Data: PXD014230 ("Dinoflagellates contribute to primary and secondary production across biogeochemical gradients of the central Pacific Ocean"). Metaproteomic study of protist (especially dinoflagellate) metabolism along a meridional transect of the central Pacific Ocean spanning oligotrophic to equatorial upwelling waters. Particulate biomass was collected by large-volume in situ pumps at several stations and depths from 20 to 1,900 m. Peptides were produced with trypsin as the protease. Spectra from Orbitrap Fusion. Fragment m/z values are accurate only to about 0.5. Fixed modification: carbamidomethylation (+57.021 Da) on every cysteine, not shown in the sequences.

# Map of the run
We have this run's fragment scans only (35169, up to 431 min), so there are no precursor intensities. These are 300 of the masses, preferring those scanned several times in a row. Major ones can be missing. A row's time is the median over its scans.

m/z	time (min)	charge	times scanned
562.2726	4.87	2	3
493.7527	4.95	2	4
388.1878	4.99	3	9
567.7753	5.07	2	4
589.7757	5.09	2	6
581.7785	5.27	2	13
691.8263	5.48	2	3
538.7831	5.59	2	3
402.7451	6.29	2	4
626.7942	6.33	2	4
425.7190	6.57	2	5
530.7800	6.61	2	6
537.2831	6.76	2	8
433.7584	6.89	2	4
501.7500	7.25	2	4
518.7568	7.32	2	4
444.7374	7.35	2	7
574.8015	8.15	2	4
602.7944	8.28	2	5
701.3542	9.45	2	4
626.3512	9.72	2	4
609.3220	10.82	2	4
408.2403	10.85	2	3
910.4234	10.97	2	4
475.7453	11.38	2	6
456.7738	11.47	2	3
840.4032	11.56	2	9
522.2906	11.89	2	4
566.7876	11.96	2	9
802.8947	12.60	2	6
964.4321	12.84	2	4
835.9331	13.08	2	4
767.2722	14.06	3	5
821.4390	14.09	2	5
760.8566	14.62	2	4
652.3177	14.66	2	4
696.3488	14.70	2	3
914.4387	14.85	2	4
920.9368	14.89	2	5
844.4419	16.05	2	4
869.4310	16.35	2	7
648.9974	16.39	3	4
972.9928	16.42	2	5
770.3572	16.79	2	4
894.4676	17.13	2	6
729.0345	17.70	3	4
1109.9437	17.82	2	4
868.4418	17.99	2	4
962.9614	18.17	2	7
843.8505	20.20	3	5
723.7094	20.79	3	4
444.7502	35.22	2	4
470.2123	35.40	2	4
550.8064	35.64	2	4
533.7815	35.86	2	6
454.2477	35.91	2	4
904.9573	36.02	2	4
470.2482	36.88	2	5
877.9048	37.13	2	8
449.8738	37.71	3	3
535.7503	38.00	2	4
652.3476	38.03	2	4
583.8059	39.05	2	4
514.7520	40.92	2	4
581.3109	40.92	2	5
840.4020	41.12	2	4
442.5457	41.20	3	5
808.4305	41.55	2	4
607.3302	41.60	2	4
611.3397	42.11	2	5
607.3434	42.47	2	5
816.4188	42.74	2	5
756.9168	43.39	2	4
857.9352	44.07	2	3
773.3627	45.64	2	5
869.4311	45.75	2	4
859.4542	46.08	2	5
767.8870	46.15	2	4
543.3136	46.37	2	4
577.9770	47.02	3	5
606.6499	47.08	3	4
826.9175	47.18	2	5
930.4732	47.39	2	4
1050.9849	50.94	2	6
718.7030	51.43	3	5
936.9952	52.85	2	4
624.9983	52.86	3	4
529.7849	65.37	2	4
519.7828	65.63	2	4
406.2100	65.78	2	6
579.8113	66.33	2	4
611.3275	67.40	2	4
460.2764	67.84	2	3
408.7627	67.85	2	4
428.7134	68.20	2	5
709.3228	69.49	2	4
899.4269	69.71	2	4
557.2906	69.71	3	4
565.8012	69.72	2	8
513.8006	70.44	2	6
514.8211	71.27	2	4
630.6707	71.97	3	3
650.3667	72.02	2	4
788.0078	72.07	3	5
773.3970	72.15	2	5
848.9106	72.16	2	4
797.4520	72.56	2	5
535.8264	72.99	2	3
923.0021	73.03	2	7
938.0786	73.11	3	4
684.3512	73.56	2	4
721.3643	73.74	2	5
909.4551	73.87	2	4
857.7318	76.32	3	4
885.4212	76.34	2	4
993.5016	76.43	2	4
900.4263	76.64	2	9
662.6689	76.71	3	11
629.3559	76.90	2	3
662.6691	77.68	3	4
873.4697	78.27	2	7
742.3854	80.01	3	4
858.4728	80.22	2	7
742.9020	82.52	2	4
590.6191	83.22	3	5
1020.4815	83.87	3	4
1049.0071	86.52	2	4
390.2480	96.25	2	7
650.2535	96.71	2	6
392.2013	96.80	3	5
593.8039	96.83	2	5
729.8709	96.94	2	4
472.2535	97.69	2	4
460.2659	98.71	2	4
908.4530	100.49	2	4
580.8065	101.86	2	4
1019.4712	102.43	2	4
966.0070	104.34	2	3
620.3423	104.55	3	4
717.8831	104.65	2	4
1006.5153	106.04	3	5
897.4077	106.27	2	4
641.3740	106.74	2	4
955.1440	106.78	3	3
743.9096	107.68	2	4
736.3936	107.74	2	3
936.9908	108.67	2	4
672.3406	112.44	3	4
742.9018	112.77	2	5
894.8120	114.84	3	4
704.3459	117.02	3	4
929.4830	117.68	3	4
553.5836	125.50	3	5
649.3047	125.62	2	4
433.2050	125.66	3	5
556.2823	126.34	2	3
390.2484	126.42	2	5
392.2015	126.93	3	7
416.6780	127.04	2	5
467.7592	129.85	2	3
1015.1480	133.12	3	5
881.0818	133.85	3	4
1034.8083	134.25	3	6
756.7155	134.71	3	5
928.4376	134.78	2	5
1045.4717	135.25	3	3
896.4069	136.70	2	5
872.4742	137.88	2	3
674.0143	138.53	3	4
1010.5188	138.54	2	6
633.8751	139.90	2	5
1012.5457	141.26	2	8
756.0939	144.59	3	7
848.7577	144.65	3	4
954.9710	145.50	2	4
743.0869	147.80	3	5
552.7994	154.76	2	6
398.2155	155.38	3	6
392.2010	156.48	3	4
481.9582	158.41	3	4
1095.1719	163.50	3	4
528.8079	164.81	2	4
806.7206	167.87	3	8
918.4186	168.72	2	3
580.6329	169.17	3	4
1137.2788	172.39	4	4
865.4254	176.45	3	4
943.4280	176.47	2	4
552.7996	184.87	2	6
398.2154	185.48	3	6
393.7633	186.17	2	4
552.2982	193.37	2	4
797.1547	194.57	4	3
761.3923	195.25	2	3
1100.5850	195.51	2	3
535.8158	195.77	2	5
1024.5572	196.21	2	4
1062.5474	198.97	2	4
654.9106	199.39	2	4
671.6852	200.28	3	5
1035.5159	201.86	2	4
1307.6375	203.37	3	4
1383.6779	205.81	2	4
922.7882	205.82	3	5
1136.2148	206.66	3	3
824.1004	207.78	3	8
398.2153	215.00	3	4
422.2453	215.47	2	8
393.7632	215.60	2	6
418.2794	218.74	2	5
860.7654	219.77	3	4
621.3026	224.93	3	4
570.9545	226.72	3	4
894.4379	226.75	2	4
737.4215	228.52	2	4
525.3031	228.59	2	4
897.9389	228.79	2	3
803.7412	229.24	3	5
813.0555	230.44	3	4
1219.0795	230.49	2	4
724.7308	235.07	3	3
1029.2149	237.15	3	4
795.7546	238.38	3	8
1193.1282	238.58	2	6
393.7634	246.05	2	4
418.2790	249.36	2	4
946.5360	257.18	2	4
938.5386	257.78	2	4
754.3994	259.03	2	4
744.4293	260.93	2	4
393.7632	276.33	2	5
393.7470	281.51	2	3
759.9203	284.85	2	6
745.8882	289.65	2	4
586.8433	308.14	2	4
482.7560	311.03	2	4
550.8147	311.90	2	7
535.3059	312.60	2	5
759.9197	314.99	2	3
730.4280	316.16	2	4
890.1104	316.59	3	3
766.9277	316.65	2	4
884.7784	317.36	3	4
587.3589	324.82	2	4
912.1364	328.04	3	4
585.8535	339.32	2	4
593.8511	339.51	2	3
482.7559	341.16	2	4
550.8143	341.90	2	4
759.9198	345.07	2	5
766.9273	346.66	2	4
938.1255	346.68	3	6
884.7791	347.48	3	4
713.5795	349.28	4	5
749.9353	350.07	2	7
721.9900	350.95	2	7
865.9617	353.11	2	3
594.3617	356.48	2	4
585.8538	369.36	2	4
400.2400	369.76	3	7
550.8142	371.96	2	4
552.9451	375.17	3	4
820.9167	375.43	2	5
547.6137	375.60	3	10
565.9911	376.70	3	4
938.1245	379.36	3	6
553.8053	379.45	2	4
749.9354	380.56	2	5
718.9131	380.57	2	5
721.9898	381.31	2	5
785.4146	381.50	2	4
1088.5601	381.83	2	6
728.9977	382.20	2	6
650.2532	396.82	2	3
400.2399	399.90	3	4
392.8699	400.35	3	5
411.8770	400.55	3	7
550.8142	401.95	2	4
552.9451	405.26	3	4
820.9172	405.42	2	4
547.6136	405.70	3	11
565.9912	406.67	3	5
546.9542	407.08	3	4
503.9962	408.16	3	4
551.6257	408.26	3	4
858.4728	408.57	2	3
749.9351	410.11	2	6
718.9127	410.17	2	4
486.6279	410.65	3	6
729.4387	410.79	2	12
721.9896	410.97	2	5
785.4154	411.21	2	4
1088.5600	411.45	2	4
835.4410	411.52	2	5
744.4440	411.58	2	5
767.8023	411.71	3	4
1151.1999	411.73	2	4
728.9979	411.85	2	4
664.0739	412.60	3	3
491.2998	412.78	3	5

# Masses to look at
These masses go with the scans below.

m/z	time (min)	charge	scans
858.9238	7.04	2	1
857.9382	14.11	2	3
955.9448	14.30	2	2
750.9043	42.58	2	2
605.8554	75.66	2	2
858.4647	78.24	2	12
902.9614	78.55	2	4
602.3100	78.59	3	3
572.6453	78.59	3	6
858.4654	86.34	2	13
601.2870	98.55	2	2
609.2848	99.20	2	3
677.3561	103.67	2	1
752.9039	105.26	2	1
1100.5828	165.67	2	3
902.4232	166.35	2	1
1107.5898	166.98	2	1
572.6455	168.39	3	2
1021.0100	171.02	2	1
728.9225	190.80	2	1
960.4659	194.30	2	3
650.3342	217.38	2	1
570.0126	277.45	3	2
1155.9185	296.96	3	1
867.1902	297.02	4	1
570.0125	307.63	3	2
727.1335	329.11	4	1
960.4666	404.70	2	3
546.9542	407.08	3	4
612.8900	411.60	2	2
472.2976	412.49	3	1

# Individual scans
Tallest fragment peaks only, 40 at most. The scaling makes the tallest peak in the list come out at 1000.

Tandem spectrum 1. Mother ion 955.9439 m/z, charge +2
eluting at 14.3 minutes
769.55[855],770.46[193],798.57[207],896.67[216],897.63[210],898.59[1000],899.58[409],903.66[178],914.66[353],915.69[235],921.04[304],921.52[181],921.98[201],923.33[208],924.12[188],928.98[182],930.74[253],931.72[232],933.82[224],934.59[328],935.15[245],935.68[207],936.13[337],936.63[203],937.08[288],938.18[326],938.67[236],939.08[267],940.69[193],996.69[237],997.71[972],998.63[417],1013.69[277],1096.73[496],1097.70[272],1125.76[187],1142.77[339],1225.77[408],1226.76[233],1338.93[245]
Assigned peaks: {"769.55": "y6", "770.46": "y6 13C", "798.57": "b7-NH3", "896.67": "b8-H2O", "898.59": "y7", "899.58": "y7 13C", "914.66": "b8", "915.69": "b8 13C", "996.69": "b9-NH3", "997.71": "y8", "998.63": "y8 13C", "1013.69": "b9", "1096.73": "y9", "1097.70": "y9 13C", "1125.76": "b10-NH3", "1142.77": "b10", "1225.77": "y10", "1226.76": "y10 13C", "1338.93": "y11"}
Potential peptides:
* SLQ[Deamidated]NELEVVEGM[Oxidation]QFDR [weak]
* SLQN[Deamidated]ELEVVEGM[Oxidation]QFDR [very weak]
Localization is not certain.

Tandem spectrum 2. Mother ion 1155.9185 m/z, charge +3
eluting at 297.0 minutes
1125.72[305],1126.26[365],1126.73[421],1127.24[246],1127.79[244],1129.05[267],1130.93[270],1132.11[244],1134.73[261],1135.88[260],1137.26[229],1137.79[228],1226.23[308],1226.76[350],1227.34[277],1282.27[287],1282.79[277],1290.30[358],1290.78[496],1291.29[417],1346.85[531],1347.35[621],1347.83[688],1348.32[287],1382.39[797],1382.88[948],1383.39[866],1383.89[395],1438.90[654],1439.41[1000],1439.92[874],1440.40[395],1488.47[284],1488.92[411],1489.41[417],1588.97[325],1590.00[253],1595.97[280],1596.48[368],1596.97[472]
Assigned peaks: {"1126.26": "y20 2+", "1226.23": "y22 2+", "1290.30": "y23 2+", "1346.85": "y24 2+", "1382.39": "y25 2+", "1438.90": "y26 2+", "1488.47": "y27 2+", "1588.97": "y14", "1590.00": "y14 13C", "1595.97": "y30 2+"}
Potential peptides:
* FQGSAVLALQEASEAYLVGLFEDTNLCAIHAK [strong]

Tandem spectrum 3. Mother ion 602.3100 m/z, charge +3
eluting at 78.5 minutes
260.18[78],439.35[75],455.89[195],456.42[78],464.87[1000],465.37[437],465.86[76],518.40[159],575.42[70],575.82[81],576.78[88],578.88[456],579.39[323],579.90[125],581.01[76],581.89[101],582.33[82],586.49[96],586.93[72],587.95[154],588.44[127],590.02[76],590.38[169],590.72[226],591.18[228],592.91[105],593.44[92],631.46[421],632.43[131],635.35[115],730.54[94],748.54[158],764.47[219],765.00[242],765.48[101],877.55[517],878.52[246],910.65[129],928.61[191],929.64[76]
Assigned peaks: {"260.18": "b2", "439.35": "b7 2+", "455.89": "y8-H2O 2+", "464.87": "y8 2+", "518.40": "y4", "578.88": "b10-H2O 2+", "587.95": "b10 2+", "631.46": "y5", "632.43": "y5 13C", "635.35": "b5", "730.54": "y6", "748.54": "b6", "764.47": "y13-H2O 2+", "877.55": "b7", "878.52": "b7 13C", "910.65": "y8-H2O", "928.61": "y8", "929.64": "y8 13C"}
Potential peptides:
* CVFLDLEPTVIDEVR [very strong]

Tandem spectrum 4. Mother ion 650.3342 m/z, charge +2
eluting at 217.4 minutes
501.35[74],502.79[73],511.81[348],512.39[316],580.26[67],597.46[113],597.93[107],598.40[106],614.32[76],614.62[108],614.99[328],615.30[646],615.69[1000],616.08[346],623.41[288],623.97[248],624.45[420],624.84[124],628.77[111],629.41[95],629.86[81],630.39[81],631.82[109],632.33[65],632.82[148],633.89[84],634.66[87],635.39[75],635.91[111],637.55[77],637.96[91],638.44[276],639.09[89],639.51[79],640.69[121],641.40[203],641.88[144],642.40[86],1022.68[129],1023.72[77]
Assigned peaks: {"501.35": "y5", "502.79": "y9-H2O 2+", "511.81": "y9 2+", "638.44": "y6", "641.40": "parent-H2O 2+", "1022.68": "y9", "1023.72": "y9 13C"}
Potential peptides:
* YNPTWHAVVGR [strong]

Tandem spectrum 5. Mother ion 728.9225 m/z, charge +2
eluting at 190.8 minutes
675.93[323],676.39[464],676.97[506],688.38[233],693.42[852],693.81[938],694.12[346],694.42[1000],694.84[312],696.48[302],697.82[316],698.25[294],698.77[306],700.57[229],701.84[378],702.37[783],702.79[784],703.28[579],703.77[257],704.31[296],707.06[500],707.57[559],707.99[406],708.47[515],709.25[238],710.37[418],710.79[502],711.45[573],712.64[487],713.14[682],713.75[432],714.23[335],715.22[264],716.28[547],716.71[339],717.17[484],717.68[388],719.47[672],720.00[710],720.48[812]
Assigned peaks: no assignments
Potential peptides: not identified

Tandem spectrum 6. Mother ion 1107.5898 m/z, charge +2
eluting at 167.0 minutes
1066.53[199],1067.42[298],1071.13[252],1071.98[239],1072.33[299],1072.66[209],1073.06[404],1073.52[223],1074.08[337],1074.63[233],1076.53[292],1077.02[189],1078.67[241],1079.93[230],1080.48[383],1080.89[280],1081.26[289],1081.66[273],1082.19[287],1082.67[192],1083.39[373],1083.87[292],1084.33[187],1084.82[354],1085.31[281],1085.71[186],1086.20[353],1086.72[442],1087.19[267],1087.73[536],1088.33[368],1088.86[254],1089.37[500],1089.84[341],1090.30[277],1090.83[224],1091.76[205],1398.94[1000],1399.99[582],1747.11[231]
Assigned peaks: no assignments
Potential peptides: none found

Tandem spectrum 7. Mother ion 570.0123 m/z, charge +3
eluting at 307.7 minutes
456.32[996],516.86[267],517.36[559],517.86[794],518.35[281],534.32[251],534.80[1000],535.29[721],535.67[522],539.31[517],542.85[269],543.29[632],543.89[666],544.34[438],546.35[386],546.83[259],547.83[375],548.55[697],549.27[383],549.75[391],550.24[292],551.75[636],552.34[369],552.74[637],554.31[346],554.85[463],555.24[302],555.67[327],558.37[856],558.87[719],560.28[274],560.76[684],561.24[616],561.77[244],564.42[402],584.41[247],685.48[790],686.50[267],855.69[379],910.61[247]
Assigned peaks: {"456.32": "y4", "549.27": "y10 2+", "564.42": "parent-H2O 3+", "584.41": "y5", "685.48": "y6", "686.50": "y6 13C", "855.69": "y8", "910.61": "b8"}
Potential peptides:
* VLRD[Methyl]NIQGITKPAIR [very weak]
* VLR[Methyl]DNIQGITKPAIR [very weak]
Localization is not certain.

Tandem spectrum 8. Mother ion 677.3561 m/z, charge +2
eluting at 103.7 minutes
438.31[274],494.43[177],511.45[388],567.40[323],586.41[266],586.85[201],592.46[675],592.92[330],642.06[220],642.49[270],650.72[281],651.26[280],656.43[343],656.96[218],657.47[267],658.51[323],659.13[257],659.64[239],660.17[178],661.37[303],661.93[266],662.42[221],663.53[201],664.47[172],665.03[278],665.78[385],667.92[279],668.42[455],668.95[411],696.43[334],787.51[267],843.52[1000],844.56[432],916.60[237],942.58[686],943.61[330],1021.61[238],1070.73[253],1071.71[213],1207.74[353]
Assigned peaks: {"438.31": "y3", "494.43": "b5-NH3", "511.45": "b5", "567.40": "y4", "592.46": "y9 2+", "642.06": "y10 2+", "658.51": "b6", "668.42": "parent-H2O 2+", "696.43": "y5", "787.51": "b7", "843.52": "y6", "844.56": "y6 13C", "916.60": "b8", "942.58": "y7", "943.61": "y7 13C", "1070.73": "y8", "1071.71": "y8 13C", "1207.74": "b10"}
Potential peptides:
* AVLQVFEEYQK [very strong]

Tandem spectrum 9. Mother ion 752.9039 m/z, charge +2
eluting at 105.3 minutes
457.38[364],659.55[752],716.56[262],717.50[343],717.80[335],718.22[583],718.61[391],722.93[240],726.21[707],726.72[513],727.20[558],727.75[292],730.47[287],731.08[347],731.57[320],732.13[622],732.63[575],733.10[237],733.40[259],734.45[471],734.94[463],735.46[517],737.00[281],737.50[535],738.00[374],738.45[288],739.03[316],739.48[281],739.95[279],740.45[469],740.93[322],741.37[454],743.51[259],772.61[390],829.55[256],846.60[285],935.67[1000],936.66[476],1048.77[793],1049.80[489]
Assigned peaks: {"457.38": "b4", "659.55": "y6", "716.56": "b6-NH3", "772.61": "y7", "829.55": "b7-NH3", "846.60": "b7", "935.67": "y8", "936.66": "y8 13C", "1048.77": "y9", "1049.80": "y9 13C"}
Potential peptides:
* NDNIIYIGDLVQK [strong]

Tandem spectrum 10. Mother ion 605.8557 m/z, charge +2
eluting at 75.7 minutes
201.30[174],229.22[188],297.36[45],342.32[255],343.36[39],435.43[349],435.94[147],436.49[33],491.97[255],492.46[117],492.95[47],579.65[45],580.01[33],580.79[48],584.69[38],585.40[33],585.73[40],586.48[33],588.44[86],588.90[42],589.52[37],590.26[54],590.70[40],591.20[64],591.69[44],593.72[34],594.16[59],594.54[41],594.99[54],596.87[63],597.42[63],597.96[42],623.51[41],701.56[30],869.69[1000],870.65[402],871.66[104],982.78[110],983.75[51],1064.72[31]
Assigned peaks: {"201.30": "a2 or y2-NH3", "229.22": "b2", "342.32": "b3", "435.43": "y8 2+", "491.97": "y9 2+", "588.44": "y5", "623.51": "b6", "701.56": "y6", "869.69": "y8", "870.65": "y8 13C", "982.78": "y9", "983.75": "y9 13C", "1064.72": "b10"}
Potential peptides:
* DLLPALE[Methyl]QVAK [strong]

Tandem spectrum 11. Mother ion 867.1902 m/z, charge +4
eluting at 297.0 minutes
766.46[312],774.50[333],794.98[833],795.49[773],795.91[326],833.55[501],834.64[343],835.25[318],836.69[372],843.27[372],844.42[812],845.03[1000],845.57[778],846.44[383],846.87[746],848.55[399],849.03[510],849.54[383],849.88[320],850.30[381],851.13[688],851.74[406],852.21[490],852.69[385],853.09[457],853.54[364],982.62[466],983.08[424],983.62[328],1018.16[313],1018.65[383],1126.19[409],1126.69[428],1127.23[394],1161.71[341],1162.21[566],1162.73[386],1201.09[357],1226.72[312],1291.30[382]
Assigned peaks: {"774.50": "b8", "833.55": "b16 2+", "982.62": "y17 2+", "1018.16": "y18 2+", "1126.19": "y20 2+", "1161.71": "y21 2+", "1162.73": "b22 2+"}
Potential peptides:
* FQGSAVLALQEASEAYLVGLFEDTNLCAIHAK [strong]

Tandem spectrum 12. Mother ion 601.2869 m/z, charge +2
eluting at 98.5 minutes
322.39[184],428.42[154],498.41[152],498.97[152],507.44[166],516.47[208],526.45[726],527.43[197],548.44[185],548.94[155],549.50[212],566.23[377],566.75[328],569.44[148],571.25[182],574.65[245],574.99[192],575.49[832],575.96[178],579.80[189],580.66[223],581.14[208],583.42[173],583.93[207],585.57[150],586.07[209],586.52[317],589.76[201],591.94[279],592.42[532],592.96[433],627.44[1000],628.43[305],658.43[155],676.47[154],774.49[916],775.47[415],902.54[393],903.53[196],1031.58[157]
Assigned peaks: no assignments
Potential peptides: unassigned

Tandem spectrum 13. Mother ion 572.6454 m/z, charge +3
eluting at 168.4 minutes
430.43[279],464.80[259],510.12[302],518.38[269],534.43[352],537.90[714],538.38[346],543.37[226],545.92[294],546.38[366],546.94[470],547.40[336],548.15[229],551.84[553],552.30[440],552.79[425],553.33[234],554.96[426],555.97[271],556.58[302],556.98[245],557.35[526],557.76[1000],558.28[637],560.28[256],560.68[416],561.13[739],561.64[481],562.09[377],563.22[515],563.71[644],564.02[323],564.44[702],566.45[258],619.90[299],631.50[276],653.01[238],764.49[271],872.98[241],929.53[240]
Assigned peaks: {"464.80": "y8 2+", "518.38": "y4", "543.37": "b10 2+", "546.38": "b5", "631.50": "y5"}
Potential peptides:
* [Dimethyl]-GVFVDLEPTVIDEVR [weak]

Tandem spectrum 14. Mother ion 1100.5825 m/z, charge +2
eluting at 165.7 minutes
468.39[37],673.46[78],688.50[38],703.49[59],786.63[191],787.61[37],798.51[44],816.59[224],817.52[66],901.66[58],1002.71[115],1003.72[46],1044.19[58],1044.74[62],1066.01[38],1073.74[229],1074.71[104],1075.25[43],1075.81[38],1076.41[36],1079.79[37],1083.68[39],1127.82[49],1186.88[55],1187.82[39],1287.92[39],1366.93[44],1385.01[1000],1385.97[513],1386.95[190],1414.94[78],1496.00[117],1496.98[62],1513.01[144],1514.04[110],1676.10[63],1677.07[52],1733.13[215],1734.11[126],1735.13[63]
Assigned peaks: {"468.39": "b5", "673.46": "y6", "688.50": "b7", "786.63": "y7", "787.61": "y7 13C", "798.51": "b8-H2O", "816.59": "b8", "817.52": "b8 13C", "901.66": "y8", "1002.71": "y9", "1003.72": "y9 13C", "1044.19": "y20 2+", "1073.74": "y10", "1074.71": "y10 13C", "1127.82": "b11", "1186.88": "y11", "1187.82": "y11 13C", "1287.92": "y12", "1366.93": "y13-H2O", "1385.01": "y13", "1385.97": "y13 13C", "1414.94": "b14", "1496.00": "y14-NH3", "1496.98": "y14-NH3 13C", "1513.01": "y14", "1514.04": "y14 13C", "1676.10": "y15", "1677.07": "y15 13C", "1733.13": "y16", "1734.11": "y16 13C"}
Potential peptides:
* IPSAVGYQPTLATDLGALQER [very strong]

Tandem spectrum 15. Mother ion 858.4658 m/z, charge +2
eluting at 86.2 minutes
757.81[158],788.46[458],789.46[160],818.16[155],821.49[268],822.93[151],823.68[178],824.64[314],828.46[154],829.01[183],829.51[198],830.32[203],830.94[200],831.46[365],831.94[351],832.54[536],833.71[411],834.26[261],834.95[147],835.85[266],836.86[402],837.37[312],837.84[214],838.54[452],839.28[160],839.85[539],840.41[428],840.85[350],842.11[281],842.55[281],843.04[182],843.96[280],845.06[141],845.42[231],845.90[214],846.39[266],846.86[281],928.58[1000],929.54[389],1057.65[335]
Assigned peaks: {"788.46": "b7", "789.46": "b7 13C", "831.46": "y7", "928.58": "y8", "929.54": "y8 13C", "1057.65": "y9"}
Potential peptides:
* AVFLDLEPTVIDEVR [very weak]
* AIFVDLEPTVIDEVR [very weak]
* AVFLDLEPTVVDEIR [very weak]
The fragments do not clearly separate these candidates.

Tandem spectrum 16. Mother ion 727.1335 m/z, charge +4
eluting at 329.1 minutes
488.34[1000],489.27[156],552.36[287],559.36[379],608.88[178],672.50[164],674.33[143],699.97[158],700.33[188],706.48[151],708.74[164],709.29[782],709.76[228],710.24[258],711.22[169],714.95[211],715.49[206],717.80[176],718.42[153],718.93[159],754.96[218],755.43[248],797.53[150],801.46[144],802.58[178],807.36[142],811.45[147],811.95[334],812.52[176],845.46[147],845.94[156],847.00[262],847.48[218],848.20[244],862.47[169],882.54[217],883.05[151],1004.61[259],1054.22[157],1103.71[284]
Assigned peaks: {"488.34": "y5", "489.27": "y5 13C", "552.36": "b7", "559.36": "y6", "672.50": "y7", "715.49": "b8", "754.96": "b15 2+", "801.46": "y8", "802.58": "b16-H2O 2+", "845.46": "y16 2+", "847.00": "b17 2+", "882.54": "b18 2+"}
Potential peptides:
* VGAGAPVYLAAVM[Oxidation]EYLAAEVLELAGNAAR [strong]

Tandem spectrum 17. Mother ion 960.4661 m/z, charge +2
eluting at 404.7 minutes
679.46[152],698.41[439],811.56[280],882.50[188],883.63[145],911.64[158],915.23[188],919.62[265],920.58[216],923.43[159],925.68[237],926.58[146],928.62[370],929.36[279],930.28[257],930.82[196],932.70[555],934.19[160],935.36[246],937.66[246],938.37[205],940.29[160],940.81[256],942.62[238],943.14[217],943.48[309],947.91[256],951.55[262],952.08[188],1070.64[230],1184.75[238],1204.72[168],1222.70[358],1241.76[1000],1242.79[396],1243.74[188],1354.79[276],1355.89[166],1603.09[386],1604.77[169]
Assigned peaks: {"679.46": "b6", "698.41": "y5", "811.56": "y6", "882.50": "y7", "919.62": "b9-H2O", "937.66": "b9", "951.55": "parent-H2O 2+", "1070.64": "y9", "1184.75": "y10", "1204.72": "b12-H2O", "1222.70": "b12", "1241.76": "y11", "1242.79": "y11 13C", "1354.79": "y12", "1355.89": "y12 13C", "1603.09": "y14"}
Potential peptides:
* M[Oxidation]AVTFLGNSTAIQEM[Oxidation]FK [very strong]

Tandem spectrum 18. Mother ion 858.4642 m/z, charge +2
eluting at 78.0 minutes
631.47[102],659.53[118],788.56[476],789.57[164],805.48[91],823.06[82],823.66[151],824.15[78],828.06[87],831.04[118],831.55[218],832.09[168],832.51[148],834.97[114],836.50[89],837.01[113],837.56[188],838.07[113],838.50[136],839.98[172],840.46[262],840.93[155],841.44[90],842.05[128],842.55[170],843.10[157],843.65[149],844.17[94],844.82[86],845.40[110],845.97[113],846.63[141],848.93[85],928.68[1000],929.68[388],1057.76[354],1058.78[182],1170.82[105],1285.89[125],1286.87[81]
Assigned peaks: {"631.47": "y5", "659.53": "b6", "788.56": "b7", "789.57": "b7 13C", "823.06": "y14 2+", "831.55": "y7", "928.68": "y8", "929.68": "y8 13C", "1057.76": "y9", "1058.78": "y9 13C", "1170.82": "y10", "1285.89": "y11", "1286.87": "y11 13C"}
Potential peptides:
* AVFLDLEPTVIDEVR [weak]
* AIFVDLEPTVIDEVR [very weak]
* AVFLDLEPTVVDEIR [very weak]
The fragments do not clearly separate these candidates.

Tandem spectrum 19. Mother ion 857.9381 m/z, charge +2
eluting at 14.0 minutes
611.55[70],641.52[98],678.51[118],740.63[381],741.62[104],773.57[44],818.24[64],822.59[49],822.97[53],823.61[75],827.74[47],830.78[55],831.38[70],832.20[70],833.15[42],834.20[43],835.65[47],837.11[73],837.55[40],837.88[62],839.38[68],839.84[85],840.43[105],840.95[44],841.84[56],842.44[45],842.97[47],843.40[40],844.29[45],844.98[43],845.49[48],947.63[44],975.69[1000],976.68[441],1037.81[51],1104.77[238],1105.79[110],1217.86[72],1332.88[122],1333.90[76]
Assigned peaks: {"611.55": "b6", "678.51": "y5", "740.63": "b7", "741.62": "b7 13C", "822.59": "y14 2+", "837.55": "b8", "975.69": "y8", "976.68": "y8 13C", "1037.81": "b10", "1104.77": "y9", "1105.79": "y9 13C", "1217.86": "y10", "1332.88": "y11", "1333.90": "y11 13C"}
Potential peptides:
* AVLVDLEPTVCDEVR [very strong]

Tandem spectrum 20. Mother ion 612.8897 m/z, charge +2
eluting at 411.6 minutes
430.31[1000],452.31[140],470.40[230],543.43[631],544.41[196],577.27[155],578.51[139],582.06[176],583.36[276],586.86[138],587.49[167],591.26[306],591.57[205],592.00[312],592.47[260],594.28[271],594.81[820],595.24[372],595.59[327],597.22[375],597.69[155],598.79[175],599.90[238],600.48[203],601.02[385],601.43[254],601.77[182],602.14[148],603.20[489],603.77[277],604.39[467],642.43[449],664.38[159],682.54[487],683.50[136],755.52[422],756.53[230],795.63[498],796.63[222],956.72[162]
Assigned peaks: {"430.31": "y3", "452.31": "b5-H2O", "470.40": "b5", "543.43": "y4", "544.41": "y4 13C", "583.36": "b6", "642.43": "y5", "682.54": "b7", "683.50": "b7 13C", "755.52": "y6", "756.53": "y6 13C", "795.63": "b8", "796.63": "b8 13C"}
Potential peptides:
* VGLSLLVLPWK [strong]

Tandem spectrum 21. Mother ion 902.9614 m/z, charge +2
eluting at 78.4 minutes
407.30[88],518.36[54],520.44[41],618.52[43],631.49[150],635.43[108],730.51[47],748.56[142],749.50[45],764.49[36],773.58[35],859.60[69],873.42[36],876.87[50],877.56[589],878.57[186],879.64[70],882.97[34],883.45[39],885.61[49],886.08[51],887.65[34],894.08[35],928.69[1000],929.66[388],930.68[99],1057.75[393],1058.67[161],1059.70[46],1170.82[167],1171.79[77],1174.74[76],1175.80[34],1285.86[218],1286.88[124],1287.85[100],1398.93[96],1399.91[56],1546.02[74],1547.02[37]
The same neutral mass as scan 3, at another charge and at about the same time. Shared peaks include that scan's b5, b6, b7, y4, y5 and y8.
Assigned peaks: {"407.30": "b3", "518.36": "y4", "520.44": "b4", "618.52": "b5-NH3", "631.49": "y5", "635.43": "b5", "748.56": "b6", "749.50": "b6 13C", "773.58": "y13 2+", "859.60": "b7-H2O", "877.56": "b7", "878.57": "b7 13C", "894.08": "parent-H2O 2+", "928.69": "y8", "929.66": "y8 13C", "1057.75": "y9", "1058.67": "y9 13C", "1170.82": "y10", "1171.79": "y10 13C", "1174.74": "b10", "1175.80": "b10 13C", "1285.86": "y11", "1286.88": "y11 13C", "1287.85": "b11", "1398.93": "y12", "1399.91": "y12 13C", "1546.02": "y13", "1547.02": "y13 13C"}
Potential peptides:
* CVFLDLEPTVIDEVR [very strong]

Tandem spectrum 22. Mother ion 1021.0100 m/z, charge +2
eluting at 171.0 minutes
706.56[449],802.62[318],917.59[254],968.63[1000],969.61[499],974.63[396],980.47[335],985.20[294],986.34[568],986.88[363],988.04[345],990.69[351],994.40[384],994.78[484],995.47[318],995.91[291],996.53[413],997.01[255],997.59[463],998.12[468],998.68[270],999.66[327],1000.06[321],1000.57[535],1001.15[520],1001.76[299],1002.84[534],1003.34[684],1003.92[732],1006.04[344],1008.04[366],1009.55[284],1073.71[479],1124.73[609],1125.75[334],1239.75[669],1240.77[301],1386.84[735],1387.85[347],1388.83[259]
Assigned peaks: {"706.56": "y6", "802.62": "b7", "917.59": "b8", "968.63": "y8", "969.61": "y8 13C", "974.63": "b9", "1073.71": "b10", "1124.73": "y10", "1125.75": "y10 13C", "1239.75": "y11", "1240.77": "y11 13C", "1386.84": "y12", "1387.85": "y12 13C"}
Potential peptides:
* VEIEALFDGVDFSETLTR [strong]

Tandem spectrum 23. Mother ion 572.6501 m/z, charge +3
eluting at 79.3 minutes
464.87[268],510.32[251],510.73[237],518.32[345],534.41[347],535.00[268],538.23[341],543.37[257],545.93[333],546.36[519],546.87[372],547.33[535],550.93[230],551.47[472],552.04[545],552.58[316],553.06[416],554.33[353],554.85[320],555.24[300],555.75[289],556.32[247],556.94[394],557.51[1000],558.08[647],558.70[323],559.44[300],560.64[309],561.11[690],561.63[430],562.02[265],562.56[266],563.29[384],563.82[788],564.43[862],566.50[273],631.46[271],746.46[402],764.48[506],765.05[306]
Assigned peaks: {"464.87": "y8 2+", "518.32": "y4", "543.37": "b10 2+", "546.36": "b5", "631.46": "y5"}
Potential peptides:
* AIFVDLEPTVIDEVR [very weak]

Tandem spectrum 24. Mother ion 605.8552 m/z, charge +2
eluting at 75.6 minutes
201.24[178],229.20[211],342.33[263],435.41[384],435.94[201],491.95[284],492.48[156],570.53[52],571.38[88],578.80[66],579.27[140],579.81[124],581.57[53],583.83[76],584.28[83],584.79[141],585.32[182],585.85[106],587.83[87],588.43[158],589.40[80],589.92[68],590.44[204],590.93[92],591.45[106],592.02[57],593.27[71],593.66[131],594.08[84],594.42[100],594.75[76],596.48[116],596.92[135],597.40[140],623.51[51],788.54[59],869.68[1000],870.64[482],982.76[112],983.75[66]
Assigned peaks: {"201.24": "a2 or y2-NH3", "229.20": "b2", "342.33": "b3", "435.41": "y8 2+", "491.95": "y9 2+", "570.53": "y5-H2O", "571.38": "y5-NH3", "588.43": "y5", "589.40": "y5 13C", "596.92": "parent-H2O 2+", "623.51": "b6", "869.68": "y8", "870.64": "y8 13C", "982.76": "y9", "983.75": "y9 13C"}
Potential peptides:
* DLLPALE[Methyl]QVAK [very weak]

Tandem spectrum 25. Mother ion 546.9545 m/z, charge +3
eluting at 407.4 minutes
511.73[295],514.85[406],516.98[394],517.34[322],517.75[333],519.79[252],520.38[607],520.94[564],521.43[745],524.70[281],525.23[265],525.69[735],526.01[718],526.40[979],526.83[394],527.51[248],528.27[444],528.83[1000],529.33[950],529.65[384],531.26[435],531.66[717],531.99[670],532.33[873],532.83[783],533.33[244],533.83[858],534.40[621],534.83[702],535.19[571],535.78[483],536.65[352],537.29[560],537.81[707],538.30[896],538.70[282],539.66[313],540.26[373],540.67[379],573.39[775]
Assigned peaks: no assignments
Potential peptides: unassigned

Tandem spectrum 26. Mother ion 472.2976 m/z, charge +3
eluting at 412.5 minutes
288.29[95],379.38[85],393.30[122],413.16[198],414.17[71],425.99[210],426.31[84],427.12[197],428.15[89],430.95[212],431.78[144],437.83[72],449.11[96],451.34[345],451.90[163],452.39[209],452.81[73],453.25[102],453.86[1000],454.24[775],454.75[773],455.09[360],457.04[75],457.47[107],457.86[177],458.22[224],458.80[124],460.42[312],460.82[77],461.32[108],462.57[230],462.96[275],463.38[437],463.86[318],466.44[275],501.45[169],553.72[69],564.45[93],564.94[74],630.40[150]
Assigned peaks: no assignments
Potential peptides: unknown

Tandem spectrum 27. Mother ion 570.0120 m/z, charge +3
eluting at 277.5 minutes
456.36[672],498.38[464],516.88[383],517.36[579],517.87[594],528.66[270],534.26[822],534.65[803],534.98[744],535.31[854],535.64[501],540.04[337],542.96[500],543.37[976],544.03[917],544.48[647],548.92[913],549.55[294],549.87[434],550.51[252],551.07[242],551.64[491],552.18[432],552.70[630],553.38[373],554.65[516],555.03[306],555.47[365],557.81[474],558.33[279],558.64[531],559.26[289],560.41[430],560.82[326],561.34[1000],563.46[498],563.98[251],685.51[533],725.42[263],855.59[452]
Assigned peaks: no assignments
Potential peptides: none found

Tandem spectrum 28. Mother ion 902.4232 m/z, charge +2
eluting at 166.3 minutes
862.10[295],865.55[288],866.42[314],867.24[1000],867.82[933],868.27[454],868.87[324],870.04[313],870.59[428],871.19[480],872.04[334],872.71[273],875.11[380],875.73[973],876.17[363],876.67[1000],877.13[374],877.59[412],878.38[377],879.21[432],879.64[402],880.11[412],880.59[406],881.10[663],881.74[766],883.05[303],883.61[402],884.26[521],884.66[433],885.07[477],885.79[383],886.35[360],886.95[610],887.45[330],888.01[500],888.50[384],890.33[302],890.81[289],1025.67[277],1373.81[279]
Assigned peaks: no assignments
Potential peptides: unassigned

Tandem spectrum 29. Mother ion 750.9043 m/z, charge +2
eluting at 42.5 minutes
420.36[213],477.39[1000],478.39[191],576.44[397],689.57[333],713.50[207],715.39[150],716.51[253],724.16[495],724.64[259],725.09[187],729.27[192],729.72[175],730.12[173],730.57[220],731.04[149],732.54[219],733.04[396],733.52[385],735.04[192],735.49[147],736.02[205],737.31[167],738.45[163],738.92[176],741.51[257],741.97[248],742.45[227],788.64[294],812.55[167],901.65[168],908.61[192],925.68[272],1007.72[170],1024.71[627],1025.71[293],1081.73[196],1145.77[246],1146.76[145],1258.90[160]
Assigned peaks: no assignments
Potential peptides: no peptide assigned

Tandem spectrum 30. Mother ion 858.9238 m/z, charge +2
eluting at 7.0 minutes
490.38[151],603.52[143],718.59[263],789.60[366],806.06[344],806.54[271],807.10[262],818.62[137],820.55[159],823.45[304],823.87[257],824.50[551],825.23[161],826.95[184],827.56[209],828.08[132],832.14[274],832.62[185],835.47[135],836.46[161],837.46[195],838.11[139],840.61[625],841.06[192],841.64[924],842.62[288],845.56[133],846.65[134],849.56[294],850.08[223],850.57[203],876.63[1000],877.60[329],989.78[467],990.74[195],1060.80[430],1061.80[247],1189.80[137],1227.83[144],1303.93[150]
Assigned peaks: no assignments
Potential peptides: unidentified

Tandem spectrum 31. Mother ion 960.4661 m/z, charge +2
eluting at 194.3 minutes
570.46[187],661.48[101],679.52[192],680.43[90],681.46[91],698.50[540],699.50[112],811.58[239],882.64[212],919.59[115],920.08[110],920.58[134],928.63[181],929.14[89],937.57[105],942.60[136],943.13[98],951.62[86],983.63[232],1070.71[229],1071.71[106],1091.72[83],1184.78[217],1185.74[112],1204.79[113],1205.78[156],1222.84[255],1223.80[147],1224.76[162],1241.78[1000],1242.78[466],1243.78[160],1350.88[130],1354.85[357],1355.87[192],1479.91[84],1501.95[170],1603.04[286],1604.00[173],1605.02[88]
The same precursor as scan 17, but 210 min earlier. The peaks in common include that scan's y5, y6, y7, y9, y10, y11, y12 and y14.
Assigned peaks: {"570.46": "y4", "661.48": "b6-H2O", "679.52": "b6", "680.43": "b6 13C", "681.46": "y5-NH3", "698.50": "y5", "699.50": "y5 13C", "811.58": "y6", "882.64": "y7", "919.59": "b9-H2O", "920.58": "b9-NH3", "937.57": "b9", "951.62": "parent-H2O 2+", "983.63": "y8", "1070.71": "y9", "1071.71": "y9 13C", "1091.72": "b11-H2O", "1184.78": "y10", "1185.74": "y10 13C", "1204.79": "b12-H2O", "1205.78": "b12-NH3", "1222.84": "b12", "1224.76": "y11-NH3", "1241.78": "y11", "1242.78": "y11 13C", "1350.88": "b13", "1354.85": "y12", "1355.87": "y12 13C", "1479.91": "b14", "1501.95": "y13", "1603.04": "y14", "1604.00": "y14 13C"}
Potential peptides:
* M[Oxidation]AVTFLGNSTAIQEM[Oxidation]FK [very strong]

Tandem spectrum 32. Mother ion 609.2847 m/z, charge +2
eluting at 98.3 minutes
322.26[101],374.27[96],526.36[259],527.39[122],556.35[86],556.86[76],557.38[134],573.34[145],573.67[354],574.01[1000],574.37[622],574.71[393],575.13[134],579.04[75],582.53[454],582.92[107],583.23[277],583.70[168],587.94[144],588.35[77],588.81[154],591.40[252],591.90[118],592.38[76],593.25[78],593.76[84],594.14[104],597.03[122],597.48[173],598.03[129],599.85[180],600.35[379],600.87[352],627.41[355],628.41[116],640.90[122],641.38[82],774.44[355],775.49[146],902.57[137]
Assigned peaks: {"322.26": "y2", "573.34": "b5-H2O", "574.37": "b5-NH3", "591.40": "b5", "600.35": "parent-H2O 2+", "627.41": "y5", "628.41": "y5 13C", "774.44": "y6", "775.49": "y6 13C", "902.57": "y7"}
Potential peptides:
* VSEQFSAM[Oxidation]FR [strong]

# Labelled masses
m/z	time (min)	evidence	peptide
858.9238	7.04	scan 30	no label
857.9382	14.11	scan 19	AVLVDLEPTVCDEVR
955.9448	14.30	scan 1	SLQ[Deamidated]NELEVVEGM[Oxidation]QFDR (site uncertain)
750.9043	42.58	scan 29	no label
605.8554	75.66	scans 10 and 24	DLLPALE[Methyl]QVAK
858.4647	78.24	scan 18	AVFLDLEPTVIDEVR (only a guess)
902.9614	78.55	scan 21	CVFLDLEPTVIDEVR
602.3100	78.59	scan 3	CVFLDLEPTVIDEVR
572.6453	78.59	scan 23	AIFVDLEPTVIDEVR (only a guess)
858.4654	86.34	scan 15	AVFLDLEPTVIDEVR (only a guess)
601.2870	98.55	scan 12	no label
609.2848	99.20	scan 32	VSEQFSAM[Oxidation]FR
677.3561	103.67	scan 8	AVLQVFEEYQK
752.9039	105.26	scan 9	NDNIIYIGDLVQK
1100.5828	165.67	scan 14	IPSAVGYQPTLATDLGALQER
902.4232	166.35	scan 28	no label
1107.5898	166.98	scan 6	no label
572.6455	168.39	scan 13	[Dimethyl]-GVFVDLEPTVIDEVR (only a guess)
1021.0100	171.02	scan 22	VEIEALFDGVDFSETLTR
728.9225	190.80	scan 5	no label
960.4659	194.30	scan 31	M[Oxidation]AVTFLGNSTAIQEM[Oxidation]FK
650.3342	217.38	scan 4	YNPTWHAVVGR
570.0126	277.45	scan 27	no label
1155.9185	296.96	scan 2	FQGSAVLALQEASEAYLVGLFEDTNLCAIHAK
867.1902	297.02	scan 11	FQGSAVLALQEASEAYLVGLFEDTNLCAIHAK
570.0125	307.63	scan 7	VLRD[Methyl]NIQGITKPAIR (only a guess)
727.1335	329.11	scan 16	VGAGAPVYLAAVM[Oxidation]EYLAAEVLELAGNAAR
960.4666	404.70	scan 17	M[Oxidation]AVTFLGNSTAIQEM[Oxidation]FK
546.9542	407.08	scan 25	no label
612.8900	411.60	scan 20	VGLSLLVLPWK
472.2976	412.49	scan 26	no label